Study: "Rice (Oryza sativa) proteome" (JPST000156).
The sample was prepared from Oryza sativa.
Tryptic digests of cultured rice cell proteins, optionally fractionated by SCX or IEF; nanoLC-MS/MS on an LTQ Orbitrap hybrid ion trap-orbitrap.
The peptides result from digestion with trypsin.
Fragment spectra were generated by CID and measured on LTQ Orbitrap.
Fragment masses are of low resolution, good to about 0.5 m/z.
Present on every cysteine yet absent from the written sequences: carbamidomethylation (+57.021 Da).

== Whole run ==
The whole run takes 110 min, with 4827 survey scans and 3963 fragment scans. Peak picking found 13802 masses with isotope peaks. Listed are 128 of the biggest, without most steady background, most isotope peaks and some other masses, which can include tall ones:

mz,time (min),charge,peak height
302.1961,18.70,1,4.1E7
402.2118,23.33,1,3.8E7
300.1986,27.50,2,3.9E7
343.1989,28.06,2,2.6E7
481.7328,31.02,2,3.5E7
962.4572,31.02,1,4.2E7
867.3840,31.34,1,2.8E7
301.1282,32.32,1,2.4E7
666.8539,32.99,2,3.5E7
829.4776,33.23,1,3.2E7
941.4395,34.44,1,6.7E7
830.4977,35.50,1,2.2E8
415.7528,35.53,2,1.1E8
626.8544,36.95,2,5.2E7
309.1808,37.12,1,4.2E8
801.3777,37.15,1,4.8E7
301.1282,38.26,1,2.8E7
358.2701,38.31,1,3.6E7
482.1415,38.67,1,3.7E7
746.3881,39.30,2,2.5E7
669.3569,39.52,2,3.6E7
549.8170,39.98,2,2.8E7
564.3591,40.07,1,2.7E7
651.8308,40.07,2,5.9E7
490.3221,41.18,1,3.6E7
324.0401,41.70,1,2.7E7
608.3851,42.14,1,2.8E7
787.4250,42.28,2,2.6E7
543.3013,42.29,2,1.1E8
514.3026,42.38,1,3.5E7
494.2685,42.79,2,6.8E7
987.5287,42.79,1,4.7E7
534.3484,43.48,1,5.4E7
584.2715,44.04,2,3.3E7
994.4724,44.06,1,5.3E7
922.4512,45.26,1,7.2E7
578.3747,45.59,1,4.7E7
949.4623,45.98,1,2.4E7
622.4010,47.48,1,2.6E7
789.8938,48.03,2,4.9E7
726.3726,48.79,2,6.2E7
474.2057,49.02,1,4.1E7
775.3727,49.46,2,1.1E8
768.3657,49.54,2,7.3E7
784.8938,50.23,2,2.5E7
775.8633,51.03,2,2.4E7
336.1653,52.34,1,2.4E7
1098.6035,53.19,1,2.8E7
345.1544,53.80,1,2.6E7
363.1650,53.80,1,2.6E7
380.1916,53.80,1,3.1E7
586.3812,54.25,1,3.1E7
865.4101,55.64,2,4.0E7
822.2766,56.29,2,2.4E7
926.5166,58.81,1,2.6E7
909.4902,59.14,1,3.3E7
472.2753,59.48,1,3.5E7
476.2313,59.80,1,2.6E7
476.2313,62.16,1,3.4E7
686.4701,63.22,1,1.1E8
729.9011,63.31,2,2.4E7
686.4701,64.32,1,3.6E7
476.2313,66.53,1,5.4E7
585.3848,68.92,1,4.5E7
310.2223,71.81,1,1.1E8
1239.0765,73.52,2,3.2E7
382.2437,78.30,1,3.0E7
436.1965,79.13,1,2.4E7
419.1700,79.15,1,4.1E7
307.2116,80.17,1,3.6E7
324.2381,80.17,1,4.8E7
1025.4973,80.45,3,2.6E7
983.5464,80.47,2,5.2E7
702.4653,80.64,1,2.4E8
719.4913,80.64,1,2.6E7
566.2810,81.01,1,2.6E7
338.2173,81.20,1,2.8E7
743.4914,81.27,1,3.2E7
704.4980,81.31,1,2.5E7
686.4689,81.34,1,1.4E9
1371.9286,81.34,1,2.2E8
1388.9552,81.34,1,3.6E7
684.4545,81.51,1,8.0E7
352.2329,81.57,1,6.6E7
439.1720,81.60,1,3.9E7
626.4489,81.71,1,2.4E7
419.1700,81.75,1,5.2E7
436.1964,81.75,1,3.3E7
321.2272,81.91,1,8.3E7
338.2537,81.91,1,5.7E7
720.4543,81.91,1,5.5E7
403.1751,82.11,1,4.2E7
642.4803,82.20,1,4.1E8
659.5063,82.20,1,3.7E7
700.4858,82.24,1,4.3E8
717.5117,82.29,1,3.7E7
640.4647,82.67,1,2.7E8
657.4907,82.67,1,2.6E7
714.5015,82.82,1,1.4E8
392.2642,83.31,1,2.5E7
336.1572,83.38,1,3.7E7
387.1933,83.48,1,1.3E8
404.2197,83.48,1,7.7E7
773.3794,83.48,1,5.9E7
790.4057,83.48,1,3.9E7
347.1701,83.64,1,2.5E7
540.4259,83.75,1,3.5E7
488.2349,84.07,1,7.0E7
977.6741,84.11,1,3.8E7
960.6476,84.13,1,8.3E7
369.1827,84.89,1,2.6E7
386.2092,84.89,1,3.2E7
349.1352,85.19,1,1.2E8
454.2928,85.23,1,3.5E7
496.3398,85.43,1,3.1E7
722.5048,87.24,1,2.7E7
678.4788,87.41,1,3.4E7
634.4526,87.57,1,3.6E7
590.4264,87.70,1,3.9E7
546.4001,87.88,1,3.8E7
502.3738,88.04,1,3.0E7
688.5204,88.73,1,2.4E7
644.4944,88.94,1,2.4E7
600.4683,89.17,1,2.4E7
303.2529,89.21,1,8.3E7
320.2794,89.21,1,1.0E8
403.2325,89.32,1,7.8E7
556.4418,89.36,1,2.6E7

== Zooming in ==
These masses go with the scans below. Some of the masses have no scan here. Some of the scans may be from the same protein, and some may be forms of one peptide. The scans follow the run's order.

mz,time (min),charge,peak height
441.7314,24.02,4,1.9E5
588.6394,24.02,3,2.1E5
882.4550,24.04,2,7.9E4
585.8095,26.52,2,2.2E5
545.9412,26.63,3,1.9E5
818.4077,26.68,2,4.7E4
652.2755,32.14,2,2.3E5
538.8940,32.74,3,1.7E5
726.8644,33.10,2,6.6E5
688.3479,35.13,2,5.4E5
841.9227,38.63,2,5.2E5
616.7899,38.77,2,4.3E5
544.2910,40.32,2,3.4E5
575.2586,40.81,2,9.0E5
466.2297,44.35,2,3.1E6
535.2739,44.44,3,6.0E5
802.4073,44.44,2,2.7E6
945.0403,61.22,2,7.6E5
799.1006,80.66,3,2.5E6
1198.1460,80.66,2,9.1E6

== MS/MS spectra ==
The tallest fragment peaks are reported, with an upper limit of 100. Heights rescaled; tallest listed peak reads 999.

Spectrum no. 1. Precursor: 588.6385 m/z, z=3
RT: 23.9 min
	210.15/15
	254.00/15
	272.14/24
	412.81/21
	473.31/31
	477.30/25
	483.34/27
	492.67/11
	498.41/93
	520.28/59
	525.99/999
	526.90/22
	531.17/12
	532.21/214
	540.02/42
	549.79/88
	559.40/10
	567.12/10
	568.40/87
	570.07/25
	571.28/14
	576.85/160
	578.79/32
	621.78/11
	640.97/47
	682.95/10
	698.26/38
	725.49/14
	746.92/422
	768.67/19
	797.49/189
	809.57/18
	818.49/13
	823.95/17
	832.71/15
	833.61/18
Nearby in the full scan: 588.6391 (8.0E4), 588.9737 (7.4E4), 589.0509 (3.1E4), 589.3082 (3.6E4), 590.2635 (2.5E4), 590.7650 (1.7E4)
Fragment annotation: 272.14 b(3), 412.81 y(7)++, 473.31 y(4), 477.30 y(8)++, 498.41 y(13)+++, 520.28 b(10)++, 525.99 y(14)-H2O+++, 532.21 y(14)+++ or y(9)-H2O++, 549.79 y(15)-H2O+++, 576.85 y(10)++, 640.97 y(11)++, 698.26 y(12)++, 746.92 y(13)++, 797.49 y(14)++
Proposed peptide: VATPDQAQEVHDGLRK (prob. 0.99)

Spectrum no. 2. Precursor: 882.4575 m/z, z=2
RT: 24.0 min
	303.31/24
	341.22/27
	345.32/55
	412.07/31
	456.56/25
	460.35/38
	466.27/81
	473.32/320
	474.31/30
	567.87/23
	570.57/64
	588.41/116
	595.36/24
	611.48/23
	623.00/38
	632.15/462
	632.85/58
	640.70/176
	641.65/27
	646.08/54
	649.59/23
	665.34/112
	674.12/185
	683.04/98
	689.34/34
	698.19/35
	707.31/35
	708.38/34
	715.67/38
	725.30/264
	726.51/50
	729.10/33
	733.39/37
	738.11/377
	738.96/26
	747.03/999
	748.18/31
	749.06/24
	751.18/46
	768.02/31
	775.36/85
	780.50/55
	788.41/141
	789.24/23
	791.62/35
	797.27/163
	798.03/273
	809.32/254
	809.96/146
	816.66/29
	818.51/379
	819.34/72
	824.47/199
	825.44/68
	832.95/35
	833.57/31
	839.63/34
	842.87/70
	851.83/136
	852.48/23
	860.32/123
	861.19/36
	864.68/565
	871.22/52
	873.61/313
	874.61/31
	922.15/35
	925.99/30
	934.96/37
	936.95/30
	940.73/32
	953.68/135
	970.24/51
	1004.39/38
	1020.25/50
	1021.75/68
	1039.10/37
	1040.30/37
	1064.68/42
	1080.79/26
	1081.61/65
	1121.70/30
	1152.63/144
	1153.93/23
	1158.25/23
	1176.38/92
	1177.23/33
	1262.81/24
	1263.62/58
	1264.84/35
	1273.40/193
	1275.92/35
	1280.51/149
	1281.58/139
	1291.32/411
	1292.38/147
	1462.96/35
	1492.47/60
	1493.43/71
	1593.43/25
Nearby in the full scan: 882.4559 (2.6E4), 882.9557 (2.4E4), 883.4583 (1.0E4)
Same neutral mass as scan 1, in a different charge state and at about the same time. Recurring here: scan 1's y(4), y(11)++, y(13)++ and y(14)++.
Fragment annotation: 303.31 y(2), 341.22 a(4), 466.27 b(5)-H2O, 473.32 y(4), 474.31 y(4) isotope, 588.41 y(5), 595.36 b(6)-NH3, 640.70 y(11)++, 665.34 b(7)-H2O, 683.04 b(7), 707.31 y(6)-H2O, 725.30 y(6), 738.11 y(13)-H2O++, 747.03 y(13)++, 788.41 y(14)-H2O++, 797.27 y(14)++, 809.32 b(15)++, 824.47 y(7), 825.44 y(7) isotope, 873.61 parent-H2O++, 953.68 y(8), 1081.61 y(9), 1152.63 y(10), 1176.38 b(11), 1177.23 b(11) isotope, 1273.40 b(12)-H2O, 1280.51 y(11), 1281.58 y(11) isotope, 1291.32 b(12), 1292.38 b(12) isotope
Proposed peptide: VATPDQAQEVHDGLRK (prob. 0.99)

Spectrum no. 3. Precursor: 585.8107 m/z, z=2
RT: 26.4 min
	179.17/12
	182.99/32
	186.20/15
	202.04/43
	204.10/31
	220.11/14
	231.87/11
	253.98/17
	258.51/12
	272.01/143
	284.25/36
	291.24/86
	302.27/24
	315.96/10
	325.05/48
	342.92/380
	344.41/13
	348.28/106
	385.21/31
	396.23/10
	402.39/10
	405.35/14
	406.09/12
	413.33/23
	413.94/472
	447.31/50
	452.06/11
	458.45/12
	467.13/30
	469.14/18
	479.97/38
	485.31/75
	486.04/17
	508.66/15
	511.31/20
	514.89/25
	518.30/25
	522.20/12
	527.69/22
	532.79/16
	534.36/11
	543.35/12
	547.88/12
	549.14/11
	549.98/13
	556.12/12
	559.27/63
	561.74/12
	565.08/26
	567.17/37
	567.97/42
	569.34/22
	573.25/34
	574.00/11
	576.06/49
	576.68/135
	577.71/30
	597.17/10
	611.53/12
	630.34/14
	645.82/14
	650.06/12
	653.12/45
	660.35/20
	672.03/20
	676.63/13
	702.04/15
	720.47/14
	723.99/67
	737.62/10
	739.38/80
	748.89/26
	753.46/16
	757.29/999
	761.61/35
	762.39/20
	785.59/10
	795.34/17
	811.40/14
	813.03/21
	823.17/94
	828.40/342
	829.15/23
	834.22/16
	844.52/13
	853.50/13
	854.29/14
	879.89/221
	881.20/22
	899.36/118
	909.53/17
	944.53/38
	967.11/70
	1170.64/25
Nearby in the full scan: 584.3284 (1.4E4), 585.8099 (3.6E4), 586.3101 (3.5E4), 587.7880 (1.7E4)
Fragment annotation: 182.99 b(2)-H2O, 204.10 y(2), 272.01 b(3), 291.24 y(3), 325.05 b(4)-H2O, 342.92 b(4), 348.28 y(4), 413.94 b(5), 447.31 y(5), 518.30 y(6), 576.68 parent-H2O++, 653.12 b(8), 739.38 y(9)-H2O, 757.29 y(9), 823.17 b(10), 828.40 y(10), 899.36 y(11)
Proposed peptide: (+42.01)-SAAAAPAAAVGSGK (prob. 0.99)

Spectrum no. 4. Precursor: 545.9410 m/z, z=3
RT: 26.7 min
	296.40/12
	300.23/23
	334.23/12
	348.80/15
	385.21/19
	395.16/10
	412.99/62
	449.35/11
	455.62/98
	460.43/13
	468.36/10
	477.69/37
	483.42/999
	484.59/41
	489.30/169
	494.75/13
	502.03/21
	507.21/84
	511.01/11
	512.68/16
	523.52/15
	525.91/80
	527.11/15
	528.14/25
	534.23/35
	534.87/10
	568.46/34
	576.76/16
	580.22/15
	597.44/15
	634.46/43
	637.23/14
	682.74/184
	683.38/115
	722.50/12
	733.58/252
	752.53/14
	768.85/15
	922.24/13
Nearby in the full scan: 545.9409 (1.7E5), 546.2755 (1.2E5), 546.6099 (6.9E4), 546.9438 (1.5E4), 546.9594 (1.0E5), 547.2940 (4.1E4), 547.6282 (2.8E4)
Relative to scan 1, the neutral mass is about 128.09 Da lighter. Shifted by that mass, divided by the ion's charge: that scan's y(12)++ to 634.46 (y(11)++ here), y(13)++ to 682.74 (y(12)++ here), y(13)+++ to 455.62 (y(12)+++ here), y(14)++ to 733.58 (y(13)++ here).
Fragment annotation: 455.62 y(12)+++, 477.69 y(8)++, 483.42 y(13)-H2O+++, 489.30 y(13)+++, 507.21 y(14)-H2O+++, 634.46 y(11)++, 682.74 y(12)++, 683.38 b(7), 733.58 y(13)++
Proposed peptide: VATPDQAQEVHDGLR (prob. 0.99)

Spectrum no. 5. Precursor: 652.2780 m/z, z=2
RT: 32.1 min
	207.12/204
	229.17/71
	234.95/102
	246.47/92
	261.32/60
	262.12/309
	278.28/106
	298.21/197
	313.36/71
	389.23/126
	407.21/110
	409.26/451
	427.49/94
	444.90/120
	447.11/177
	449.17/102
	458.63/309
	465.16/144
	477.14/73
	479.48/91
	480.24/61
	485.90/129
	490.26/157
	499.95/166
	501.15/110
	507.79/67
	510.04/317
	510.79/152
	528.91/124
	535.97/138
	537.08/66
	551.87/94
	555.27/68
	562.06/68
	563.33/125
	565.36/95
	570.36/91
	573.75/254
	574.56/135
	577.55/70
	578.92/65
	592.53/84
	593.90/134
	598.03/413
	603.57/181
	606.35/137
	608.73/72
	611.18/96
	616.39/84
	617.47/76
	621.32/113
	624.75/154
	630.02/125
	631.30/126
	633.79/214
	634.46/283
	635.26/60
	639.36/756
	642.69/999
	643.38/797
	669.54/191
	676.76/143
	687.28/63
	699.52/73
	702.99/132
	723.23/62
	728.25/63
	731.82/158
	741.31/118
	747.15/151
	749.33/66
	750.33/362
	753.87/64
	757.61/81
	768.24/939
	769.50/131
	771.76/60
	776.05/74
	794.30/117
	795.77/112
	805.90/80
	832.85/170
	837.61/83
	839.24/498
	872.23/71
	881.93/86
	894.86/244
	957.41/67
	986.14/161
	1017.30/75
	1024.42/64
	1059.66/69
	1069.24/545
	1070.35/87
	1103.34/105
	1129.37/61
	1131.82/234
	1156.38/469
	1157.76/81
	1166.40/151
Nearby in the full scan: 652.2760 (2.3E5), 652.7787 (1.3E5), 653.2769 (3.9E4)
Fragment annotation: 207.12 a(2), 234.95 b(2), 262.12 y(2), 409.26 y(3), 447.11 b(4)-H2O, 465.16 b(4), 510.04 y(4), 535.97 b(5), 537.08 b(5) isotope, 578.92 y(10)++, 639.36 y(5), 643.38 parent-H2O++, 768.24 y(6), 776.05 b(7)-H2O, 794.30 b(7), 839.24 y(7), 1024.42 b(9)-H2O, 1069.24 y(9), 1070.35 y(9) isotope, 1129.37 b(10), 1156.38 y(10)
Proposed peptide: FSDDAEETFSR (prob. 0.99)

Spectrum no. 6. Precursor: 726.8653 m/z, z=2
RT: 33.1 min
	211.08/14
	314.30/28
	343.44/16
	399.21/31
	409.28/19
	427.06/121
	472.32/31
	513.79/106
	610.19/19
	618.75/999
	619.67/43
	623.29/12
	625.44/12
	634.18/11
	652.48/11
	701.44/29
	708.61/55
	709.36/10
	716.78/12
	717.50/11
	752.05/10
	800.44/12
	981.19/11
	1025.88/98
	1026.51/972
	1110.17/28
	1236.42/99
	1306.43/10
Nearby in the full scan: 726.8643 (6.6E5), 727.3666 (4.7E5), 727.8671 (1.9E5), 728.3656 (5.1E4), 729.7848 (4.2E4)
Fragment annotation: 314.30 b(3), 399.21 a(4), 427.06 b(4), 472.32 y(4), 513.79 y(9)++, 618.75 y(11)++, 701.44 y(6), 1026.51 y(9), 1236.42 y(11)
Proposed peptide: SEPIPEVNDEPVK (prob. 0.99)

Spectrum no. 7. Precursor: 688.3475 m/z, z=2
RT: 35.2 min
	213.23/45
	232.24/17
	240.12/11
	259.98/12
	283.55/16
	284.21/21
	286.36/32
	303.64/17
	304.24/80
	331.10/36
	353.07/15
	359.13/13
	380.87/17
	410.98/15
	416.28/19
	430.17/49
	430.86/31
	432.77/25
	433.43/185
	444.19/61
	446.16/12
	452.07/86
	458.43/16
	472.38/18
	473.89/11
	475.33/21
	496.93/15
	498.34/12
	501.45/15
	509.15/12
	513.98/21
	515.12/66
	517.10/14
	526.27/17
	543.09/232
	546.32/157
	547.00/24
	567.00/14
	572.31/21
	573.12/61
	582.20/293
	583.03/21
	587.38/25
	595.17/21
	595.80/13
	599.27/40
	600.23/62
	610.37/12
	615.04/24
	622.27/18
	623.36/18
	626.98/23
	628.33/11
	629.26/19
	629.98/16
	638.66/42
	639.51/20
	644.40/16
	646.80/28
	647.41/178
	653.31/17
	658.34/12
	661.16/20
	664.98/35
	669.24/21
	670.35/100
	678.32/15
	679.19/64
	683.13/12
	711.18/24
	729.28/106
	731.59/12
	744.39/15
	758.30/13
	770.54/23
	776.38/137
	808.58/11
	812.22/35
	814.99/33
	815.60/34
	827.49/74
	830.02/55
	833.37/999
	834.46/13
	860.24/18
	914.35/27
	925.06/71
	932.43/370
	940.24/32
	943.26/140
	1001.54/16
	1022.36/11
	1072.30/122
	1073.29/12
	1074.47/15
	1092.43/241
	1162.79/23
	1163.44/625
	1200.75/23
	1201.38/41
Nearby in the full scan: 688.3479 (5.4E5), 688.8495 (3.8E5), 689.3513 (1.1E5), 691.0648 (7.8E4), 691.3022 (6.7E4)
Fragment annotation: 213.23 b(2), 284.21 b(3), 304.24 y(2), 433.43 y(3), 444.19 b(4), 515.12 a(5), 543.09 b(5), 546.32 y(4), 572.31 a(6), 582.20 b(6)-H2O or y(10)++, 600.23 b(6), 647.41 y(5), 711.18 b(7)-H2O, 729.28 b(7), 776.38 y(6), 812.22 b(8)-H2O, 833.37 y(7), 834.46 y(7) isotope, 914.35 y(8)-H2O, 932.43 y(8), 943.26 b(9), 1072.30 b(10), 1073.29 b(10) isotope, 1092.43 y(9), 1163.44 y(10), 1201.38 b(11)
Proposed peptide: VIACVGETLEQ(+0.98)R (prob. 0.99)

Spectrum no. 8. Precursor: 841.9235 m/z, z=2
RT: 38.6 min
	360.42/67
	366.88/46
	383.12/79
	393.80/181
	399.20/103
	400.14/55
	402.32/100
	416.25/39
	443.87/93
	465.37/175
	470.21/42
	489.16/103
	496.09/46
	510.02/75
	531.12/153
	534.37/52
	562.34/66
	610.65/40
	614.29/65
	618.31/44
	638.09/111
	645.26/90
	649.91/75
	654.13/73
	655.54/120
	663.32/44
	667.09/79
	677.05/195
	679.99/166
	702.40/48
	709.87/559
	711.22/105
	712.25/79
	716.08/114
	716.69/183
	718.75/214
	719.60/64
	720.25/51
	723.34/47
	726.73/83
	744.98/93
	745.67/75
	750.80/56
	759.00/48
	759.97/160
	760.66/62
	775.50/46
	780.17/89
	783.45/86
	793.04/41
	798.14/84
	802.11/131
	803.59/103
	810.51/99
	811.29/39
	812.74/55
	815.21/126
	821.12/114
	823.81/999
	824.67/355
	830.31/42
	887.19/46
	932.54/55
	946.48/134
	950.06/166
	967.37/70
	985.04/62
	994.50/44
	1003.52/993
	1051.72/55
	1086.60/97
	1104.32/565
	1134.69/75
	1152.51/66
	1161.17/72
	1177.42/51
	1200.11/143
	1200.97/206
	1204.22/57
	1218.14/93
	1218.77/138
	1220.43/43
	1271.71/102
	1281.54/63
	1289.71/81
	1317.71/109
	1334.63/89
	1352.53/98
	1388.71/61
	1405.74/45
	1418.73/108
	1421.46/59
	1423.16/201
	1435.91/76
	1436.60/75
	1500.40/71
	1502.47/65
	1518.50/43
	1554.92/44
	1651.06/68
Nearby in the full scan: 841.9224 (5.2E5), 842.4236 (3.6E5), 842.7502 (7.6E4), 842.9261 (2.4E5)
Fragment annotation: 393.80 b(3), 402.32 y(4), 531.12 y(5), 645.26 y(6), 663.32 b(6)-NH3, 679.99 b(6), 709.87 y(14)-H2O++, 716.08 y(7), 718.75 y(14)++, 720.25 b(7)-NH3, 821.12 b(8)-NH3, 946.48 y(9), 967.37 b(9), 1003.52 y(10), 1104.32 y(11), 1152.51 b(11), 1281.54 b(12), 1352.53 b(13), 1436.60 y(14), 1518.50 b(15)-H2O
Proposed peptide: VFFANTGTEANEAAIK (prob. 0.99)

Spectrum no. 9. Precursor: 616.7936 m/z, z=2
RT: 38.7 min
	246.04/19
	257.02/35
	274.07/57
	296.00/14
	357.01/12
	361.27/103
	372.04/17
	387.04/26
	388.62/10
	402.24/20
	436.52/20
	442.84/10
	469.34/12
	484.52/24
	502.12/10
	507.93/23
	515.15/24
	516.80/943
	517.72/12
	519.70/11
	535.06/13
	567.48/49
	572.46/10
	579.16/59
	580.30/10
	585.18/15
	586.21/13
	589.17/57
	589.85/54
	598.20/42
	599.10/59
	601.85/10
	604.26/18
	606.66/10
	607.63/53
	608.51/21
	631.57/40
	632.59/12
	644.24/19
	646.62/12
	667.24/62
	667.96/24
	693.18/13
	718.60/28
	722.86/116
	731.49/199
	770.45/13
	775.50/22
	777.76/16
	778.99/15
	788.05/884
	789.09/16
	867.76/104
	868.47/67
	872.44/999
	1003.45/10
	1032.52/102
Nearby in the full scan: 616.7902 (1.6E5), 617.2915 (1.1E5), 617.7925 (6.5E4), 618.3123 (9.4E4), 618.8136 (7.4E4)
Fragment annotation: 361.27 b(3), 515.15 b(5), 516.80 y(8)++, 589.17 y(4), 775.50 y(6), 872.44 y(7), 1032.52 y(8)
Proposed peptide: SLCPGEWVER (prob. 0.85); alternatively something unlisted (prob. 0.15)

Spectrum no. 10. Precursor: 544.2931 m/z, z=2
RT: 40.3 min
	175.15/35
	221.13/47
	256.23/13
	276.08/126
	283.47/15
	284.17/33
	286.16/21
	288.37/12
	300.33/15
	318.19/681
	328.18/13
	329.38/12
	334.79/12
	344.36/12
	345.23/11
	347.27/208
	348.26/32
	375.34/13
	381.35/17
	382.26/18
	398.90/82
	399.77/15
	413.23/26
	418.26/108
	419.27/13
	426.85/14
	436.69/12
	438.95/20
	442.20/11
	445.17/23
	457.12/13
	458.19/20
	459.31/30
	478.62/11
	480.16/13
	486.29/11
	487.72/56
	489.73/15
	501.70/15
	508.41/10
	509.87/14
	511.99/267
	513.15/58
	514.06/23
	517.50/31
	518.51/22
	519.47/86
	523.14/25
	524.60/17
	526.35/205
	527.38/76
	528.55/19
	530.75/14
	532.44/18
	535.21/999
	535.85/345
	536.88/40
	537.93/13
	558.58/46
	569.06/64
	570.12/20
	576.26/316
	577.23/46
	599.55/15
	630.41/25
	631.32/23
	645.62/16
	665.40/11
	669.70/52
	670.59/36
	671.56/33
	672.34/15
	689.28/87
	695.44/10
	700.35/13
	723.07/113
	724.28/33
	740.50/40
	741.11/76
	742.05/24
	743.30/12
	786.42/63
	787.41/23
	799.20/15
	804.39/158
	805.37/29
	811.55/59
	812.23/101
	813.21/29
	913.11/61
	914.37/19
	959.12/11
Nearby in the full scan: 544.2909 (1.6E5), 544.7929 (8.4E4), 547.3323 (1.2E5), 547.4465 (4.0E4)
Fragment annotation: 175.15 y(1), 276.08 y(2), 284.17 b(3), 347.27 y(3), 398.90 b(4), 399.77 b(4) isotope, 418.26 y(4), 419.27 y(4) isotope, 459.31 y(9)++, 487.72 y(10)++, 511.99 b(5), 513.15 b(5) isotope, 519.47 y(5), 535.21 parent-H2O++, 569.06 b(6), 570.12 b(6) isotope, 576.26 y(6), 577.23 y(6) isotope, 689.28 y(7), 723.07 b(8)-H2O, 786.42 y(8)-H2O, 804.39 y(8), 805.37 y(8) isotope, 812.23 b(9), 813.21 b(9) isotope
Proposed peptide: (+42.01)-AGLDLGTAATR (prob. 0.99)

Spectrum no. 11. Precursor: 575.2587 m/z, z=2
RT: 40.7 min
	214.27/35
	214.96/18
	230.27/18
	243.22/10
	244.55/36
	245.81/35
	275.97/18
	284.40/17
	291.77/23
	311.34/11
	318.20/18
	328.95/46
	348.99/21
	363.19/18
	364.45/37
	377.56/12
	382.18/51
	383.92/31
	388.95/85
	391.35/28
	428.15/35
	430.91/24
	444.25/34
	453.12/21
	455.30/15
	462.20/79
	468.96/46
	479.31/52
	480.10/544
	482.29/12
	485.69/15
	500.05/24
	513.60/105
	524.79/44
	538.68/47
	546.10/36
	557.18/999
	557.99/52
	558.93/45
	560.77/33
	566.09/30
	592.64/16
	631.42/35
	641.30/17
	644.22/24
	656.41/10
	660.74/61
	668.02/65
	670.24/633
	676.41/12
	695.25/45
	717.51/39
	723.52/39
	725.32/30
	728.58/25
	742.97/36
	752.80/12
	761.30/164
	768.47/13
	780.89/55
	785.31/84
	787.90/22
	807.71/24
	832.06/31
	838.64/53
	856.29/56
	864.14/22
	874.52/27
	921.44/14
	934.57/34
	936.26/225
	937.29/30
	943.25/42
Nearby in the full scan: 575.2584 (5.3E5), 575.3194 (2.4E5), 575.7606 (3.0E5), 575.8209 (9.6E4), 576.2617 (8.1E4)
Fragment annotation: 388.95 b(3), 462.20 y(5)-H2O, 480.10 y(5), 557.18 b(5), 557.99 b(5) isotope, 670.24 b(6), 761.30 y(8), 785.31 b(7), 856.29 b(8), 943.25 b(9)
Proposed peptide: DCLPALDASTS (prob. 0.90)

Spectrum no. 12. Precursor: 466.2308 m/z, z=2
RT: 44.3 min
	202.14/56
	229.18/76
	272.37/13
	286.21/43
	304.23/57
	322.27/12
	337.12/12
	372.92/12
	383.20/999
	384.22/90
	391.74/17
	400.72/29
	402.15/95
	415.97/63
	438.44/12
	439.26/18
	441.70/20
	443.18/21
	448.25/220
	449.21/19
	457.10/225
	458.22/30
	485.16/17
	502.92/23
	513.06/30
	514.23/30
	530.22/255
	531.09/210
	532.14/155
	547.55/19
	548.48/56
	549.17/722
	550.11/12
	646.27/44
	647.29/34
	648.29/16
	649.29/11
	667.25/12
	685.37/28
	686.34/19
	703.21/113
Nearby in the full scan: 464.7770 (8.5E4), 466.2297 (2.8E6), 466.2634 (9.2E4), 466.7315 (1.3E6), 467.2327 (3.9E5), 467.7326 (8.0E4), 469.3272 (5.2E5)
Fragment annotation: 229.18 y(2), 286.21 y(3), 383.20 y(4), 384.22 y(4) isotope, 402.15 b(4), 457.10 parent-H2O++, 530.22 y(5), 549.17 b(5), 550.11 b(5) isotope, 646.27 b(6), 685.37 b(7)-H2O, 703.21 b(7)
Proposed peptide: ENGTFPGPL (prob. 0.90)

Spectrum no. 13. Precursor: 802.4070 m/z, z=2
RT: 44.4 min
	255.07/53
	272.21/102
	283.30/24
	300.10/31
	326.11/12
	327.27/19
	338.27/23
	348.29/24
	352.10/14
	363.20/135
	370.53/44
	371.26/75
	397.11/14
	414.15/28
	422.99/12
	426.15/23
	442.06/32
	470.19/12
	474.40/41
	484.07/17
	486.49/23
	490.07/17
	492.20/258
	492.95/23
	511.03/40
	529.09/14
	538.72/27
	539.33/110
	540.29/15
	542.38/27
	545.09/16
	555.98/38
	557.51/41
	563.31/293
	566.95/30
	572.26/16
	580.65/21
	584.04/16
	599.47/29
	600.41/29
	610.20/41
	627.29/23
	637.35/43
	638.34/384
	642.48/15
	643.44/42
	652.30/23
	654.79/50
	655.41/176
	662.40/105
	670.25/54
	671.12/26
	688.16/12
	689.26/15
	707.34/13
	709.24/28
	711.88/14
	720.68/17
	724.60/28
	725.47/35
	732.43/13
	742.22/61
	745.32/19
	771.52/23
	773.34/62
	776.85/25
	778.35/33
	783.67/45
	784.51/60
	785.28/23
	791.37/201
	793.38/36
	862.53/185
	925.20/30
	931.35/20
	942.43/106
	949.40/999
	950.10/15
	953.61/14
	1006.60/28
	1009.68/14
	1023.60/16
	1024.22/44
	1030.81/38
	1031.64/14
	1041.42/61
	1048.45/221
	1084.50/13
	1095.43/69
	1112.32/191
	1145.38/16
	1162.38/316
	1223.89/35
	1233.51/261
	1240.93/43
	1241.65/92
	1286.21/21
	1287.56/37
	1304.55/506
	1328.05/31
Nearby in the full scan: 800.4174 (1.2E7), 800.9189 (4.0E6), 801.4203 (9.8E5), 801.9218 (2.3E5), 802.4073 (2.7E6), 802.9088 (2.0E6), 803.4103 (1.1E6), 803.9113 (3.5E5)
Fragment annotation: 272.21 a(2), 300.10 b(2), 363.20 y(3), 371.26 b(3), 414.15 a(4), 442.06 b(4), 492.20 y(4), 539.33 b(5)-NH3, 540.29 b(5)-NH3 isotope, 563.31 y(5), 627.29 a(6), 637.35 b(6)-H2O, 638.34 b(6)-NH3, 655.41 b(6), 662.40 y(6), 725.47 b(7)-NH3, 742.22 b(7), 773.34 y(7)-H2O, 791.37 y(7), 862.53 y(8), 942.43 b(9), 949.40 y(9), 1041.42 b(10), 1048.45 y(10), 1095.43 b(11)-NH3, 1112.32 b(11), 1162.38 y(11), 1233.51 y(12), 1241.65 b(12), 1287.56 y(13)-NH3, 1304.55 y(13)
Proposed peptide: WLAANVSAEVAESTR (prob. 0.99)

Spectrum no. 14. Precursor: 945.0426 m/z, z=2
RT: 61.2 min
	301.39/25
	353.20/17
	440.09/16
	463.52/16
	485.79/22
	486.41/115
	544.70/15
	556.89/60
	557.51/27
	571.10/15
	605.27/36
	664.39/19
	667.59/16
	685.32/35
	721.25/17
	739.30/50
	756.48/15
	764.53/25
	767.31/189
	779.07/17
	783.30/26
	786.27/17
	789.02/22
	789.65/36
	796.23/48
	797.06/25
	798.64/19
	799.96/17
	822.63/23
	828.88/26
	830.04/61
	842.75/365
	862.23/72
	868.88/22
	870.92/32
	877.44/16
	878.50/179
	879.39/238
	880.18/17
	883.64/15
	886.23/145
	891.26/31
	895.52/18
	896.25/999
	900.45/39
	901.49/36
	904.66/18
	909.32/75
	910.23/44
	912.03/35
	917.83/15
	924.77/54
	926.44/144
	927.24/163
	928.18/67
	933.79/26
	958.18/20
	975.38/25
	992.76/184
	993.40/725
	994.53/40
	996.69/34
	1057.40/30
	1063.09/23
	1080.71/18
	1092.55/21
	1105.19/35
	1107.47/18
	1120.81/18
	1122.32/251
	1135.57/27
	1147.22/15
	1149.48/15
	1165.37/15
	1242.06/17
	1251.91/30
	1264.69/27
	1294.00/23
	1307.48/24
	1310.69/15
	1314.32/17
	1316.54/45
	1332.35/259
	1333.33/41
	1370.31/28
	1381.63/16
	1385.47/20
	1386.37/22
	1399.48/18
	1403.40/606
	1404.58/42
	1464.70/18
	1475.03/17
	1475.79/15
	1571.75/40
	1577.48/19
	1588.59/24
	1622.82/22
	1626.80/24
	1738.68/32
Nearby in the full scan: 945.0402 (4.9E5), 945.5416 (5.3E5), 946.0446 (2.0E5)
Fragment annotation: 556.89 y(6), 767.31 y(8), 878.50 b(10)-H2O or y(9)-H2O, 879.39 b(10)-NH3, 896.25 y(9) or b(10), 993.40 y(10), 994.53 y(10) isotope, 1092.55 y(11), 1122.32 b(12), 1332.35 b(14) or y(15)-H2O, 1386.37 b(15)-NH3, 1403.40 b(15), 1404.58 b(15) isotope, 1571.75 b(17)
Proposed peptide: VIVLNGGSGVPEPLAPALSV (prob. 0.99)

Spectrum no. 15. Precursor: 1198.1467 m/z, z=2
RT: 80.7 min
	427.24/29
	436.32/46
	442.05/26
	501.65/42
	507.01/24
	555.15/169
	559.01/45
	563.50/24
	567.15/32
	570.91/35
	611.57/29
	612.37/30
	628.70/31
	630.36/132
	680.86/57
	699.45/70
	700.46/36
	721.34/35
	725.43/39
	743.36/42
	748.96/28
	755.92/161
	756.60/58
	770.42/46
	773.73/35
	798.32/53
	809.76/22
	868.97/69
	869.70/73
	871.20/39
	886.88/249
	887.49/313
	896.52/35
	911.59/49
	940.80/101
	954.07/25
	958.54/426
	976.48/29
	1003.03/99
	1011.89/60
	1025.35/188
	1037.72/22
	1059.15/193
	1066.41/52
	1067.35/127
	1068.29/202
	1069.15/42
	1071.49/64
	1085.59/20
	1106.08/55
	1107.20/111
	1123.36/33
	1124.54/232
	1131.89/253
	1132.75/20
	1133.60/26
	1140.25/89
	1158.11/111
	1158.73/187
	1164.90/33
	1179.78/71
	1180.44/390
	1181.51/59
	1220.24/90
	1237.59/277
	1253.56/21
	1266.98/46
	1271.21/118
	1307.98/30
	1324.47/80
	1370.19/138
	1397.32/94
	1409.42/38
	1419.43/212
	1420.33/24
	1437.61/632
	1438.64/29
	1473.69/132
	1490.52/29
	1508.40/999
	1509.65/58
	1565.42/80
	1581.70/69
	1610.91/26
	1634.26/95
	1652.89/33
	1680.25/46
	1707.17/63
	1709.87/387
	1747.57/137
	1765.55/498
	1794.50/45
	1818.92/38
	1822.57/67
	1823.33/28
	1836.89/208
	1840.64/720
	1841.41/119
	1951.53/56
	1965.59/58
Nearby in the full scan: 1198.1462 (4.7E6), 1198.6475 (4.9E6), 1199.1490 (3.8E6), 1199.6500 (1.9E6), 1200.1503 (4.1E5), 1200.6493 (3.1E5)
Fragment annotation: 555.15 b(5), 612.37 y(6)-H2O, 630.36 y(6), 721.34 a(7), 725.43 y(7)-H2O, 743.36 y(7), 887.49 y(9), 896.52 b(8), 958.54 y(10), 1025.35 b(9), 1071.49 y(11), 1124.54 b(10), 1158.73 y(12), 1237.59 b(11), 1253.56 y(13)-H2O, 1324.47 b(12), 1437.61 b(13), 1438.64 b(13) isotope, 1652.89 b(16), 1818.92 b(18)-H2O, 1836.89 b(18), 1840.64 y(18)
Proposed peptide: AINQQPPFEVLSLAGSIADALQI (prob. 0.99)

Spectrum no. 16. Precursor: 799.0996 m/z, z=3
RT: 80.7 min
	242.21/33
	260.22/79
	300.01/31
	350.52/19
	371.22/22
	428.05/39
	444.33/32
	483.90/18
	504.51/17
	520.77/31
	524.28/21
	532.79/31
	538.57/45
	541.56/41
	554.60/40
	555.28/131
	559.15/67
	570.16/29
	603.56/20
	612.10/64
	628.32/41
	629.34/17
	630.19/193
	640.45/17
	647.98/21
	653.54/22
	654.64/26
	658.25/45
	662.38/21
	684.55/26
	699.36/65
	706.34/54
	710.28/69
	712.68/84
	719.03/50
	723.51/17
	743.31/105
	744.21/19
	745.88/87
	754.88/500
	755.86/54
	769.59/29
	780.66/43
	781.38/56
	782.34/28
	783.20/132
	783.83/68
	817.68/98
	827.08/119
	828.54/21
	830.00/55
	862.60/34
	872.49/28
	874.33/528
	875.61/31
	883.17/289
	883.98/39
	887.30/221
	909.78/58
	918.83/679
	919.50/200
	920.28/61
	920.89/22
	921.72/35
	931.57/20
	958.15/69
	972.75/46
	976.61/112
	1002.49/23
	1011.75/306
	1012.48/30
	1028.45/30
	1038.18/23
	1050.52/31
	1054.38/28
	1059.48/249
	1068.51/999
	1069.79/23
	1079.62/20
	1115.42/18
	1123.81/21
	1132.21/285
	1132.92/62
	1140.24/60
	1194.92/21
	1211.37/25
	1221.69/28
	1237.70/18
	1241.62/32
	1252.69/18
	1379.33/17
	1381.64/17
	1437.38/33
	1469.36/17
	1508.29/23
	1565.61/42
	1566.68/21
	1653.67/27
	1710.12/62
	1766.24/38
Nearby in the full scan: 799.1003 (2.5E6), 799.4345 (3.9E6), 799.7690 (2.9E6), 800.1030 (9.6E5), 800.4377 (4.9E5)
The same neutral mass as scan 15, at another charge and at about the same time. Recurring here: scan 15's b(5), y(6), y(7) and y(9).
Fragment annotation: 555.28 b(5), 559.15 y(5), 630.19 y(6), 710.28 b(13)-H2O++, 743.31 y(7), 744.21 y(7) isotope, 745.88 b(14)-H2O++, 754.88 b(14)++, 783.20 b(15)++, 817.68 b(16)-H2O++, 827.08 b(16)++, 874.33 b(17)-H2O++, 883.17 b(17)++, 887.30 y(9), 918.83 b(18)++, 976.61 b(19)++, 1011.75 b(20)++, 1059.48 b(21)-H2O++, 1068.51 b(21)++, 1132.21 b(22)++, 1565.61 b(15), 1566.68 b(15) isotope
Proposed peptide: AINQQPPFEVLSLAGSIADALQI (prob. 0.90)

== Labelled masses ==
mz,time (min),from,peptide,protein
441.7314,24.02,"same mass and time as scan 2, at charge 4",VATPDQAQEVHDGLRK,TPI
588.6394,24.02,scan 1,VATPDQAQEVHDGLRK,TPI
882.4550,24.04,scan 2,VATPDQAQEVHDGLRK,TPI
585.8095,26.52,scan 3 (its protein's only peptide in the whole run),(+42.01)-SAAAAPAAAVGSGK,Mitotic checkpoint protein (B9F988) (rests on one peptide)
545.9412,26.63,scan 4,VATPDQAQEVHDGLR,TPI
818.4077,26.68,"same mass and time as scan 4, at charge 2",VATPDQAQEVHDGLR,TPI
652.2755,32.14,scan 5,FSDDAEETFSR,Pyruvate kinase (Q0IVH4)
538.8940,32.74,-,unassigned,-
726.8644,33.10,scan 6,SEPIPEVNDEPVK,PDIL1-1
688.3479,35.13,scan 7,VIACVGETLEQ(+0.98)R,TPI
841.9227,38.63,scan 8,VFFANTGTEANEAAIK,acetylornithine transaminase (Q688Q8)
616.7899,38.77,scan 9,SLCPGEWVER,COX6b-1
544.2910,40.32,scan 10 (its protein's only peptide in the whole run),(+42.01)-AGLDLGTAATR,AT-hook motif nuclear-localized protein (Q7XLZ3) (rests on one peptide)
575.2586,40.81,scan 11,DCLPALDASTS,acetylornithine transaminase (Q688Q8)
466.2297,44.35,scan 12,ENGTFPGPL,COX6b-1
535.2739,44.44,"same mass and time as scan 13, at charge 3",WLAANVSAEVAESTR,TPI
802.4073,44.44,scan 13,WLAANVSAEVAESTR,TPI
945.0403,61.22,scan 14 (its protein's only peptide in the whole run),VIVLNGGSGVPEPLAPALSV,CLPC1 (rests on one peptide)
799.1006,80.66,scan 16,AINQQPPFEVLSLAGSIADALQI,Os02g0714600
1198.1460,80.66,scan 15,AINQQPPFEVLSLAGSIADALQI,Os02g0714600

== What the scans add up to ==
- Scans 1, 2, 4, 7 and 13: 4 peptides of Triosephosphate isomerase, cytosolic (TPI, P48494). These scans cover residues 124-135 and 176-206 of its 253 residues.
- Scans 8 and 11: 2 peptides of acetylornithine transaminase (OSJNBa0056I11.12, Q688Q8). These scans cover residues 159-174 and 455-465 of its 465 residues.
- Scans 9 and 12: 2 peptides of Cytochrome c oxidase subunit 6b (COX6b-1, Q9SXV0). These scans cover residues 146-155 and 161-169 of its 169 residues.